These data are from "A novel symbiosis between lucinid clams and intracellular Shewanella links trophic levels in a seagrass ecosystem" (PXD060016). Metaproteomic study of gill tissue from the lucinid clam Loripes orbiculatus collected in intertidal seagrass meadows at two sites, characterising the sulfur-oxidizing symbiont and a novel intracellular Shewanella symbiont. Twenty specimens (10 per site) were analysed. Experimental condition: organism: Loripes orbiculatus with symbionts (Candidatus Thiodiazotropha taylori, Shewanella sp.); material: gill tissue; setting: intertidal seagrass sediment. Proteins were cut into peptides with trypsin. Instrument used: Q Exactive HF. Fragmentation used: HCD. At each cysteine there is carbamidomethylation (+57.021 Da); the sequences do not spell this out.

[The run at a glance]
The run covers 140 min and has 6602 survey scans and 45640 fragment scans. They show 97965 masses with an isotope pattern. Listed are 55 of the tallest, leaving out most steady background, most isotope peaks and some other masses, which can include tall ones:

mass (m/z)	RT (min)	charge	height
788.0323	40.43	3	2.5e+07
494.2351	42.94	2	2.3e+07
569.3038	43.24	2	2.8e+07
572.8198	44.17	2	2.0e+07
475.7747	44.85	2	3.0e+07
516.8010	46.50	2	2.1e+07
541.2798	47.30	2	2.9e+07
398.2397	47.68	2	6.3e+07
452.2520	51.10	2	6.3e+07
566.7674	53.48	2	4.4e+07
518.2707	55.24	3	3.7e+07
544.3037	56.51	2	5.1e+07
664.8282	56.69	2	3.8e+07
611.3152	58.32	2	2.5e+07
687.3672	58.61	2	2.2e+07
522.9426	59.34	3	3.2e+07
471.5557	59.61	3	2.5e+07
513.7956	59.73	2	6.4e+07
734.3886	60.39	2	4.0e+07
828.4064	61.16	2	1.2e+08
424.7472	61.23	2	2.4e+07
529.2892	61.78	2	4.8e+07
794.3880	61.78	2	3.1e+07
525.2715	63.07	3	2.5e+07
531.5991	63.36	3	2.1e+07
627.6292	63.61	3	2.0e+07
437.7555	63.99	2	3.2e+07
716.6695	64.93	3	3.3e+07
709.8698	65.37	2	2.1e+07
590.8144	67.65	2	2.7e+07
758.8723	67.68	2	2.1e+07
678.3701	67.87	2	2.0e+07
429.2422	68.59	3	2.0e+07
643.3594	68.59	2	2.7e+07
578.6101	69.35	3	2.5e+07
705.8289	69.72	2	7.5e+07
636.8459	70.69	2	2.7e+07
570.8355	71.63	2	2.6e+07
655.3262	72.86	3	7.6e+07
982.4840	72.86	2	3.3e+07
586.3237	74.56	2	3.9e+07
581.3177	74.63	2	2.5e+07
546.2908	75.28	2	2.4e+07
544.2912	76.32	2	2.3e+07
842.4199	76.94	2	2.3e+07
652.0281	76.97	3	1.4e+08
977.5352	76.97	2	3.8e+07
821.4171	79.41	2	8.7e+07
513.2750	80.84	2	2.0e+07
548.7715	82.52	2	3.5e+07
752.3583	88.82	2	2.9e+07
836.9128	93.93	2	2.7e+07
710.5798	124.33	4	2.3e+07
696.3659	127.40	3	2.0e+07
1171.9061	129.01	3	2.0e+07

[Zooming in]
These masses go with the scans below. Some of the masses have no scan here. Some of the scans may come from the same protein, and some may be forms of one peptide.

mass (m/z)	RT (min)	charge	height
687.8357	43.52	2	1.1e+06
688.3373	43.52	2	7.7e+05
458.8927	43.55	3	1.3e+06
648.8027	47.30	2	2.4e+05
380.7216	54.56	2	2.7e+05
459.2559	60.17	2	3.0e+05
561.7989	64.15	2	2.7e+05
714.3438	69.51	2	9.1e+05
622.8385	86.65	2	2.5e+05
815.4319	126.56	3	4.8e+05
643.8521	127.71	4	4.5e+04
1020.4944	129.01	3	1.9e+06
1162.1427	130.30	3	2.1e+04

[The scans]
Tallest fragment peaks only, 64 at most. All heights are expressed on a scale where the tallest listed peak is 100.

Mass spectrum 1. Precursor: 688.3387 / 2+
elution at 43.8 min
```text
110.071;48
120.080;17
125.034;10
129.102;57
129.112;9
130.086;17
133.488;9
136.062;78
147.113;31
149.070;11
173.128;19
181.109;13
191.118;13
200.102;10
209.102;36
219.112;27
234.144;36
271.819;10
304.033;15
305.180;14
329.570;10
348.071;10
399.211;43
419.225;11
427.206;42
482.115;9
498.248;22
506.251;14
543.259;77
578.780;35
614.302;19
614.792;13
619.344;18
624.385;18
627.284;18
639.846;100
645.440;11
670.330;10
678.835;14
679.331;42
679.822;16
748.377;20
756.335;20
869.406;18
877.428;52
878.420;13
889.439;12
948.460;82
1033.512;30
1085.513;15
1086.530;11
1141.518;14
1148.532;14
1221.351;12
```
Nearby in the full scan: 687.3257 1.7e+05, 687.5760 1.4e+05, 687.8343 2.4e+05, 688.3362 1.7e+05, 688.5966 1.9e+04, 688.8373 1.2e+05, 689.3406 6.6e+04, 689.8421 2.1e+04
Fragment annotation: 110.07 [imm H] | 120.08 [imm F] | 129.10 [y(1)-H2O] | 130.09 [y(1)-NH3] | 147.11 [y(1)] | 181.11 [int AH-CO] | 191.12 [a(2)] | 209.10 [int AH] | 219.11 [b(2)] | 234.14 [y(2)] | 305.18 [y(3)] | 399.21 [a(4)] | 419.23 [y(4)] | 427.21 [b(4)] | 498.25 [b(5)] | 506.25 [y(5)] | 543.26 [y(10)++] | 578.78 [y(11)++] | 614.30 [y(12)++] | 614.79 [b(12)++] | 619.34 [y(6)] | 627.28 [b(6)] | 678.84 [parent-H2O++] | 679.33 [parent-NH3++] | 748.38 [y(7)] | 756.34 [b(7)] | 869.41 [b(8)] | 877.43 [y(8)] | 948.46 [y(9)] | 1085.51 [y(10)] | 1141.52 [b(11)]
Possible sequences:
  FAAHAEELSNASK as its M+1 isotope 0.99
From: Cytochrome c (JAZ07_23345, A0A9E4P6B9, Candidatus Thiodiazotropha)

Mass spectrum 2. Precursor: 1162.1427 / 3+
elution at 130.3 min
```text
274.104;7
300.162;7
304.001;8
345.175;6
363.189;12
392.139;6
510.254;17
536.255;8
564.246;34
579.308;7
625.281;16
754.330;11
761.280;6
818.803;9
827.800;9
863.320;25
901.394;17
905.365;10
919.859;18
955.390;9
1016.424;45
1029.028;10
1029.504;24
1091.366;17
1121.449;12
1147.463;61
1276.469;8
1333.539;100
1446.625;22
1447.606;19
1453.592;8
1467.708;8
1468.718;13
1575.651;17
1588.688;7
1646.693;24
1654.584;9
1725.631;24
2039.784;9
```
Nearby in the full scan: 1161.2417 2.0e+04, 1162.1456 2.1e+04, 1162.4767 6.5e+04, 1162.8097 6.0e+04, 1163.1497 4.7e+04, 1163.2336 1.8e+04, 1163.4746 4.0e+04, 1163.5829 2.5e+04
Fragment annotation: 274.10 [int SDA] | 345.18 [y(3)-H2O] | 363.19 [y(3)] | 510.25 [y(4)] | 536.26 [a(5)] | 564.25 [b(5)] | 625.28 [y(5)] | 754.33 [y(6)] | 901.39 [y(7)] | 905.37 [b(8)] | 1016.42 [y(8)] | 1121.45 [b(10)] | 1147.46 [y(9)] | 1333.54 [y(10)] | 1446.63 [y(11)] | 1575.65 [y(12)] | 1646.69 [y(13)] | 1654.58 [b(15)] | 1725.63 [b(16)]
Possible sequences:
  LMN(+0.98)GFPEDSESDESDALAEIWMDFEDFESK 0.90
From: Cytochrome c (JAZ07_23345, A0A9E4P6B9, Candidatus Thiodiazotropha)

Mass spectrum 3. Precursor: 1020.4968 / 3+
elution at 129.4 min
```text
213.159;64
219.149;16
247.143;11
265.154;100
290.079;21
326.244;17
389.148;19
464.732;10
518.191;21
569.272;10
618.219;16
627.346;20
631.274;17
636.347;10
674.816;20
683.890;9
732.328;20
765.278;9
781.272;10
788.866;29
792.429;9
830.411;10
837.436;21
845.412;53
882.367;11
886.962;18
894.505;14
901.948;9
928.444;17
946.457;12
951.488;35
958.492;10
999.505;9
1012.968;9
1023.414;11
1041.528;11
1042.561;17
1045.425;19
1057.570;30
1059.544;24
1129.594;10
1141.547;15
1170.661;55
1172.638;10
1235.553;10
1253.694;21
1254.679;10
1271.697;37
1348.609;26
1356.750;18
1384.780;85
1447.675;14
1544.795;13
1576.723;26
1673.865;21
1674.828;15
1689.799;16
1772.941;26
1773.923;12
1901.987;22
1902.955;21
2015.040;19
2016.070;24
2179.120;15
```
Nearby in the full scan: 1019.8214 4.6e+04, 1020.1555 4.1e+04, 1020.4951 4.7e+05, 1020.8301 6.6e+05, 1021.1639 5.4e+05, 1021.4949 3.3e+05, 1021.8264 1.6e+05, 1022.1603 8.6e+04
Fragment annotation: nothing assigned
Possible sequences: unassigned

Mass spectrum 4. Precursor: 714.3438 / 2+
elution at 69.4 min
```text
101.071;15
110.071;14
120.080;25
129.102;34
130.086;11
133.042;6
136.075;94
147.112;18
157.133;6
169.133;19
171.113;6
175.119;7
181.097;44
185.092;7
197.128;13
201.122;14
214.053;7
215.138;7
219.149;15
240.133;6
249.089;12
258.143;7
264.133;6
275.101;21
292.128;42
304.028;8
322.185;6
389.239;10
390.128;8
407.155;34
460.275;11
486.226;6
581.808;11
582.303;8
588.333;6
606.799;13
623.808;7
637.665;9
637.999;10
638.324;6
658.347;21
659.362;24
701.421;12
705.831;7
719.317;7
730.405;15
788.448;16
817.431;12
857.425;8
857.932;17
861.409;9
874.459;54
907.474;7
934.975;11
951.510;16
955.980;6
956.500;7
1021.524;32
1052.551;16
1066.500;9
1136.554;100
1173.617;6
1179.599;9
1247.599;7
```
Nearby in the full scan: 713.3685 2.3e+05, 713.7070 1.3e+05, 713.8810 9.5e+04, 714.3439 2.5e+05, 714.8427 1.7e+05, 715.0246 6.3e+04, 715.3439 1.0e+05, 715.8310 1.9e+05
Fragment annotation: 101.07 [imm Q] | 120.08 [imm F] | 129.10 [y(1)-H2O] | 130.09 [y(1)-NH3] | 136.08 [imm Y] | 147.11 [y(1)] | 258.14 [y(2)-H2O] | 264.13 [a(2)] | 275.10 [b(2)-NH3] | 292.13 [b(2)] | 389.24 [y(3)] | 390.13 [b(3)-NH3] | 407.16 [b(3)] | 460.28 [y(4)] | 588.33 [y(5)] | 623.81 [y(12)-H2O++] | 705.83 [parent-NH3++] | 730.41 [y(7)] | 817.43 [y(8)] | 857.43 [y(9)-NH3] | 874.46 [y(9)] | 1021.52 [y(10)] | 1136.55 [y(11)]
Possible sequences:
  YQDFGSAAQALEK 0.99
From: Cytochrome c (JAZ07_23345, A0A9E4P6B9, Candidatus Thiodiazotropha)
Probably co-isolated: VFQTYSPTVASVK, charge 2, m/z 713.88; its peaks: 701.42 [y(7)] | 788.45 [y(8)] | 951.51 [y(9)] | 1052.55 [y(10)]

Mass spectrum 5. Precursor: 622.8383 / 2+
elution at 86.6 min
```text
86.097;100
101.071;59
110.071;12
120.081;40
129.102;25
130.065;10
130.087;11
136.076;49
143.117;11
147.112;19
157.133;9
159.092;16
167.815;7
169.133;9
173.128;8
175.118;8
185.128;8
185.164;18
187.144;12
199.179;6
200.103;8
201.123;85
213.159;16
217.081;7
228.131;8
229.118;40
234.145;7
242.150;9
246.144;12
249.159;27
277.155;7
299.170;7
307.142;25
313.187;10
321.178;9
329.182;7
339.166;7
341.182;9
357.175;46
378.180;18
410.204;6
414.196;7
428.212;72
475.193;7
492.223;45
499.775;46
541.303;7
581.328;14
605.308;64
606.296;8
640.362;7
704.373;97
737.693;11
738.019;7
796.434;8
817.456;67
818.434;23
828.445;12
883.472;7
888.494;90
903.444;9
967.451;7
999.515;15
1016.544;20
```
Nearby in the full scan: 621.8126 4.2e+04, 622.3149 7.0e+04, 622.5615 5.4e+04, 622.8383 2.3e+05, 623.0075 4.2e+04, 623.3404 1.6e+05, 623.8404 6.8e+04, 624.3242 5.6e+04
Fragment annotation: 86.10 [imm L/I] | 101.07 [imm Q] | 129.10 [y(1)-H2O] | 130.09 [y(1)-NH3] | 147.11 [y(1)] | 157.13 [int AI-CO] | 185.13 [int AI] | 185.16 [int IV-CO] | 200.10 [int QA] | 201.12 [a(2)] | 213.16 [int IV] | 228.13 [int LN] | 229.12 [b(2)] | 242.15 [int LQ] | 299.17 [int LNA] | 307.14 [y(2)] | 313.19 [int LQA] | 329.18 [a(3)] | 339.17 [b(3)-H2O] | 357.18 [b(3)] | 378.18 [y(3)] | 410.20 [b(4)-H2O] | 428.21 [b(4)] | 475.19 [y(4)-NH3] | 492.22 [y(4)] | 541.30 [b(5)] | 605.31 [y(5)] | 640.36 [b(6)] | 704.37 [y(6)] | 817.46 [y(7)] | 888.49 [y(8)] | 999.52 [y(9)-NH3] | 1016.54 [y(9)]
Possible sequences:
  DLQAIVLNACK 0.99
From: TRAP transporter substrate-binding protein (JAZ07_14695, A0A9E4N5C6, Candidatus Thiodiazotropha)

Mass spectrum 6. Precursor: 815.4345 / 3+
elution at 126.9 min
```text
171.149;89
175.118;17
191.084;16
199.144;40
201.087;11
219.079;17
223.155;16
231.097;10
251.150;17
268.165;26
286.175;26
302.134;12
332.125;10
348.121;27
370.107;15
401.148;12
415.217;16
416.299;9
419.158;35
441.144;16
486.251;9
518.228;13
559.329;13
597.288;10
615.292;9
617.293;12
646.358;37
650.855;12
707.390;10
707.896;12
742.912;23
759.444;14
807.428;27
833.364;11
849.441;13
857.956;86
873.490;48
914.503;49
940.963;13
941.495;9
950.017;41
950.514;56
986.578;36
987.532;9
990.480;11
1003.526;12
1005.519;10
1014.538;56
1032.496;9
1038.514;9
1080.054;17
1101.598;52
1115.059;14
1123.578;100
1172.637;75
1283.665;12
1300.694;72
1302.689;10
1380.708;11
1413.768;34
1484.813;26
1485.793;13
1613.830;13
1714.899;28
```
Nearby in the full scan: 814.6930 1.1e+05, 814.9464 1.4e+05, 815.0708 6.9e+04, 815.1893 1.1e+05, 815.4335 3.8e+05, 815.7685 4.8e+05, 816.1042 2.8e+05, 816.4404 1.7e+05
Fragment annotation: 171.15 [a(2)] | 175.12 [y(1)] | 191.08 [int SM-CO] | 199.14 [b(2)] | 201.09 [int EA] | 219.08 [int SM] | 231.10 [int TE] | 268.17 [b(3)-H2O] | 286.18 [b(3)] | 302.13 [int TEA] | 332.13 [int MEA] | 348.12 [int SME] | 415.22 [int EAIT] | 419.16 [int SMEA] | 559.33 [y(5)] | 617.29 [b(6)] | 646.36 [y(6)] | 650.86 [y(12)++] | 707.39 [y(13)++] | 707.90 [y(13)++ isotope] | 742.91 [y(14)++] | 759.44 [y(7)] | 807.43 [y(15)++] | 849.44 [y(16)-NH3++] | 857.96 [y(16)++] | 873.49 [y(8)] | 914.50 [y(17)++] | 941.50 [y(18)-NH3++] | 950.02 [y(18)++] | 950.51 [y(18)++ isotope] | 986.58 [y(9)] | 1005.52 [y(19)-H2O++] | 1014.54 [y(19)++] | 1080.05 [y(20)++] | 1101.60 [y(10)] | 1115.06 [y(21)-NH3++] | 1123.58 [y(21)++] | 1172.64 [y(11)] | 1283.67 [y(12)-NH3] | 1300.69 [y(12)] | 1413.77 [y(13)] | 1484.81 [y(14)] | 1714.90 [y(16)]
Possible sequences:
  VVSMEAITEALQADINLSAANKR 0.99
From: Uncharacterized protein (JAZ07_08235, A0A9E4KBZ4, Candidatus Thiodiazotropha)

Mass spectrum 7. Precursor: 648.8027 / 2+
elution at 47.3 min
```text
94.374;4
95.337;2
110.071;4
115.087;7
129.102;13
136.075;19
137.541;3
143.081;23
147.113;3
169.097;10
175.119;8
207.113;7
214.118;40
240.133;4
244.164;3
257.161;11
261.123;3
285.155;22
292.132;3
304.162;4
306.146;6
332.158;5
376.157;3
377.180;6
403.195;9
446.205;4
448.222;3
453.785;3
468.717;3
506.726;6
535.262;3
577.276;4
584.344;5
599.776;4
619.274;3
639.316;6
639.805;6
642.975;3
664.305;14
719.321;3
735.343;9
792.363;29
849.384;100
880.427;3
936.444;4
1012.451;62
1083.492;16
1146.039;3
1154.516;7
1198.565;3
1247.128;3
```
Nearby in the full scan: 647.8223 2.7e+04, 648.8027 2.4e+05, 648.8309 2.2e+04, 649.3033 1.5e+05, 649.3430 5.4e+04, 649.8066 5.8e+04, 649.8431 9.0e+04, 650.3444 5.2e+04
Fragment annotation: 115.09 [a(2)] | 136.08 [imm Y] | 143.08 [b(2)] | 175.12 [y(1)] | 214.12 [b(3)] | 257.16 [a(4)] | 285.16 [b(4)] | 304.16 [y(2)] | 306.15 [int AAY] | 377.18 [int AAAY] | 448.22 [b(5)] | 506.73 [y(9)++] | 577.28 [y(4)] | 639.81 [parent-H2O++] | 664.31 [y(5)] | 735.34 [y(6)] | 792.36 [y(7)] | 849.38 [y(8)] | 1012.45 [y(9)] | 1083.49 [y(10)] | 1154.52 [y(11)]
Possible sequences:
  AAAAYGGASCIER 0.99

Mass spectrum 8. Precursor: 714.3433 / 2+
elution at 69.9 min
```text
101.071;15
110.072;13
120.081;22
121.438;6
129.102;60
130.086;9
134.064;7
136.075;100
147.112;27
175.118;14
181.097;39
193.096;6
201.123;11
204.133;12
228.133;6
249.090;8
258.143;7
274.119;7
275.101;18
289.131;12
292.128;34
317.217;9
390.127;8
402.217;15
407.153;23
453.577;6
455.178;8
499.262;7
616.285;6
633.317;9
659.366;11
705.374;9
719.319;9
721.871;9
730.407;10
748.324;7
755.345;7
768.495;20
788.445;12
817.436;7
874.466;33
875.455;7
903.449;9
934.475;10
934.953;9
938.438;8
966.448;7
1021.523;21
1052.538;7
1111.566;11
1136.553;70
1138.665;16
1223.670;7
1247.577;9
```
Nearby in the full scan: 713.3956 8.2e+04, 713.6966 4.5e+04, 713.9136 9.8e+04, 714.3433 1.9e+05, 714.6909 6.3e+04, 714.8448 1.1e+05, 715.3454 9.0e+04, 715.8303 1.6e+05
The same precursor as scan 4 and at about the same time. Shared peaks include that scan's b(2), b(3), y(1), y(7), y(8), y(9), y(10) and y(11).
Fragment annotation: 101.07 [imm Q] | 120.08 [imm F] | 129.10 [y(1)-H2O] | 130.09 [y(1)-NH3] | 136.08 [imm Y] | 147.11 [y(1)] | 258.14 [y(2)-H2O] | 274.12 [b(2)-H2O] | 275.10 [b(2)-NH3] | 292.13 [b(2)] | 390.13 [b(3)-NH3] | 407.15 [b(3)] | 659.37 [y(6)] | 730.41 [y(7)] | 817.44 [y(8)] | 874.47 [y(9)] | 1021.52 [y(10)] | 1136.55 [y(11)] | 1247.58 [y(12)-NH3]
Possible sequences:
  YQDFGSAAQALEK 0.99
From: Cytochrome c (JAZ07_23345, A0A9E4P6B9, Candidatus Thiodiazotropha)

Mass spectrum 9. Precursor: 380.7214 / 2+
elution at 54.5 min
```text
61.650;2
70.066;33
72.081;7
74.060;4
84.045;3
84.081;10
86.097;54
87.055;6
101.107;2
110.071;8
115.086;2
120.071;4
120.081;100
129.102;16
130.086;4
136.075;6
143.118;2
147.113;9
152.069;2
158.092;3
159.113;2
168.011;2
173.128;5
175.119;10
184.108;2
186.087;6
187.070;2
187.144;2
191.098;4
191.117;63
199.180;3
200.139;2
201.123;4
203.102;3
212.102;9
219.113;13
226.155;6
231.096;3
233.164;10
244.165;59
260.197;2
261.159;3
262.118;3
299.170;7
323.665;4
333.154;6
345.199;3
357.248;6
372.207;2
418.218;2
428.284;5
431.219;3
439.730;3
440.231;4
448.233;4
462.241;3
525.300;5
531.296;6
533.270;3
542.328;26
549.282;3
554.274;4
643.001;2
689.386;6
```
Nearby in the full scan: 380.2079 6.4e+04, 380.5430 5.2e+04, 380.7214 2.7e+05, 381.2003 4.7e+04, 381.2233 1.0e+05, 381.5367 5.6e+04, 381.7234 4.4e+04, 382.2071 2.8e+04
Fragment annotation: 70.07 [imm P] | 84.08 [imm K-NH3] | 86.10 [imm L/I] | 87.06 [imm N] | 101.11 [imm K] | 120.08 [imm F] | 129.10 [y(1)-H2O] | 130.09 [y(1)-NH3] | 147.11 [y(1)] | 158.09 [int NA-CO] | 186.09 [int NA] | 191.12 [a(2)] | 219.11 [b(2)] | 226.16 [y(2)-H2O] | 244.17 [y(2)] | 262.12 [int FN] | 299.17 [int NAL] | 333.15 [b(3)] | 345.20 [y(6)++] | 357.25 [y(3)] | 372.21 [parent-NH3++] | 428.28 [y(4)] | 525.30 [y(5)-NH3] | 542.33 [y(5)] | 689.39 [y(6)]
Possible sequences:
  AFNALPK 0.90
From: TRAP transporter substrate-binding protein (JAZ07_14695, A0A9E4N5C6, Candidatus Thiodiazotropha)

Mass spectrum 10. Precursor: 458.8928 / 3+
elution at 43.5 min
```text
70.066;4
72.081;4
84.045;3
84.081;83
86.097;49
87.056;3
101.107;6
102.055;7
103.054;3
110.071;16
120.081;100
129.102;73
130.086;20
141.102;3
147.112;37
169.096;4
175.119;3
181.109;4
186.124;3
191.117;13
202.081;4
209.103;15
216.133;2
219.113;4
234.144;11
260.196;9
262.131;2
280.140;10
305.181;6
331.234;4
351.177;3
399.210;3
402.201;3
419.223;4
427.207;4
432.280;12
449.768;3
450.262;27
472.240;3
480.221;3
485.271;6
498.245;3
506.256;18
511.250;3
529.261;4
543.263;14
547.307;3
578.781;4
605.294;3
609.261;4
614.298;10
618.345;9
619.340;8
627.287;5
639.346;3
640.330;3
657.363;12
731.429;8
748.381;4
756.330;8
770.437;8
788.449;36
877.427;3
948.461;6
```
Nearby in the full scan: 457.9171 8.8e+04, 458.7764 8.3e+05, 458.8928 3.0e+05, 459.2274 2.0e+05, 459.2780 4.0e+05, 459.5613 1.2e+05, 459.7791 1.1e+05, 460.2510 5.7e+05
Fragment annotation: 84.05 [imm E-H2O] | 84.08 [imm K-NH3] | 86.10 [imm L/I] | 87.06 [imm N] | 101.11 [imm K] | 102.06 [imm E] | 110.07 [imm H] | 120.08 [imm F] | 129.10 [y(1)-H2O] | 130.09 [y(1)-NH3] | 147.11 [y(1)] | 181.11 [int AH-CO] | 191.12 [a(2)] | 202.08 [int SN] | 209.10 [int AH] | 216.13 [y(2)-H2O] | 219.11 [b(2)] | 234.14 [y(2)] | 280.14 [int AAH] | 305.18 [y(3)] | 351.18 [int AAHA] | 399.21 [a(4)] | 402.20 [y(4)-NH3] | 419.22 [y(4)] | 427.21 [b(4)] | 498.25 [b(5)] | 506.26 [y(5)] | 543.26 [y(10)++] | 578.78 [y(11)++] | 605.29 [y(12)-H2O++] | 614.30 [y(12)++] | 619.34 [y(6)] | 627.29 [b(6)] | 748.38 [y(7)] | 756.33 [b(7)] | 877.43 [y(8)] | 948.46 [y(9)]
Possible sequences:
  FAAHAEELSNASK 0.99
From: Cytochrome c (JAZ07_23345, A0A9E4P6B9, Candidatus Thiodiazotropha)
Probably co-isolated: KGLADTALK, charge 2, m/z 458.78; its peaks: 186.12 [b(2)] | 260.20 [y(2)] | 331.23 [y(3)] | 432.28 [y(4)] | 485.27 [b(5)] | 547.31 [y(5)] | 618.35 [y(6)] | 731.43 [y(7)] | 770.44 [b(8)] | 788.45 [y(8)]

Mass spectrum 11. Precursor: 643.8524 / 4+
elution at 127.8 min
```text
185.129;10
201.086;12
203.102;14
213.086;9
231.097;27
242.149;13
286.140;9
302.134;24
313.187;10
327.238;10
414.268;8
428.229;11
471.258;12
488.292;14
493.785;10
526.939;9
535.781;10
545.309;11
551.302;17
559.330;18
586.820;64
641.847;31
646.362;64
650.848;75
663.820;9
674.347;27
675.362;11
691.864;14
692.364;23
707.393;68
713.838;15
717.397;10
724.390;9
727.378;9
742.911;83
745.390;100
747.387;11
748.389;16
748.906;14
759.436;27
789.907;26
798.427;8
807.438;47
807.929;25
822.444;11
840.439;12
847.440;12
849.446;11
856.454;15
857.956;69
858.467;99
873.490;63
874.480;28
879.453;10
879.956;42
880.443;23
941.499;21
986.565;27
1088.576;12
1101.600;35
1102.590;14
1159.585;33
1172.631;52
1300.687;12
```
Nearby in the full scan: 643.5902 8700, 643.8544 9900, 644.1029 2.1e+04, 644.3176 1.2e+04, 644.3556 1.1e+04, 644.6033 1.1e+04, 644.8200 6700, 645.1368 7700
Against scan 6, the neutral mass is about 128.10 Da heavier. Recurring here: scan 6's y(10), y(11), y(12), y(12)++, y(13)++, y(14)++, y(15)++ and y(16)++. Shifted by that mass: that scan's b(2) to 327.24 (b(3) here), b(3) to 414.27 (b(4) here), b(6) to 745.39 (b(7) here).
Fragment annotation: 185.13 [int AI] | 201.09 [int EA] | 203.10 [int TE-CO] | 213.09 [int TE-H2O] | 231.10 [int TE] | 242.15 [int LQ] | 302.13 [int TEA] | 313.19 [int ALQ] | 327.24 [b(3)] | 414.27 [b(4)] | 471.26 [b(9)-H2O++] | 488.29 [y(4)] | 493.79 [y(9)++] | 535.78 [b(10)-H2O++] | 545.31 [b(5)] | 551.30 [y(10)++] | 559.33 [y(5)] | 586.82 [y(11)++] | 641.85 [y(12)-H2O++] | 646.36 [y(6)] | 650.85 [y(12)++] | 674.35 [b(6)] | 691.86 [b(13)-H2O++] | 692.36 [b(13)-NH3++] | 707.39 [y(13)++] | 717.40 [a(7)] | 727.38 [b(7)-H2O] | 742.91 [y(14)++] | 745.39 [b(7)] | 759.44 [y(7)] | 798.43 [y(15)-H2O++] | 807.44 [y(15)++] | 849.45 [y(16)-NH3++] | 856.45 [y(8)-NH3] | 857.96 [y(16)++] | 858.47 [b(8)] | 873.49 [y(8)] | 941.50 [b(9)-H2O] | 986.57 [y(9)] | 1088.58 [b(10)] | 1101.60 [y(10)] | 1159.59 [b(11)] | 1172.63 [y(11)] | 1300.69 [y(12)]
Possible sequences:
  KVVSMEAITEALQADINLSAANKR 0.99
From: Uncharacterized protein (JAZ07_08235, A0A9E4KBZ4, Candidatus Thiodiazotropha)

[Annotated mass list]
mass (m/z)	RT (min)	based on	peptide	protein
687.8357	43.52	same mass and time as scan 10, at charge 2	FAAHAEELSNASK	Cytochrome c (A0A9E4P6B9)
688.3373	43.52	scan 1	FAAHAEELSNASK as its M+1 isotope	Cytochrome c (A0A9E4P6B9)
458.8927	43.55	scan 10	FAAHAEELSNASK	Cytochrome c (A0A9E4P6B9)
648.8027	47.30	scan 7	AAAAYGGASCIER	-
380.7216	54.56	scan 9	AFNALPK	TRAP transporter substrate-binding protein (A0A9E4N5C6)
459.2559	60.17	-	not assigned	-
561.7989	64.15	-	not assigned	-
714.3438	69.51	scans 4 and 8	YQDFGSAAQALEK	Cytochrome c (A0A9E4P6B9)
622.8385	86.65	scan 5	DLQAIVLNACK	TRAP transporter substrate-binding protein (A0A9E4N5C6)
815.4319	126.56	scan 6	VVSMEAITEALQADINLSAANKR	Uncharacterized protein (A0A9E4KBZ4)
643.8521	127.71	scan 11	KVVSMEAITEALQADINLSAANKR	Uncharacterized protein (A0A9E4KBZ4)
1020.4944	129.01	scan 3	not assigned	-
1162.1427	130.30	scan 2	LMN(+0.98)GFPEDSESDESDALAEIWMDFEDFESK	Cytochrome c (A0A9E4P6B9)

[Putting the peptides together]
- Scans 1, 2, 4, 8 and 10: 3 peptides of Cytochrome c (JAZ07_23345, A0A9E4P6B9, Candidatus Thiodiazotropha). These scans cover residues 68-80 and 83-125 of its 155 residues.
- Scans 5 and 9: 2 peptides of TRAP transporter substrate-binding protein (JAZ07_14695, A0A9E4N5C6, Candidatus Thiodiazotropha). These scans cover residues 144-161 of its 251 residues.
- Scans 6 and 11: 2 peptides of Uncharacterized protein (JAZ07_08235, A0A9E4KBZ4, Candidatus Thiodiazotropha). These scans cover residues 16-39 of its 164 residues.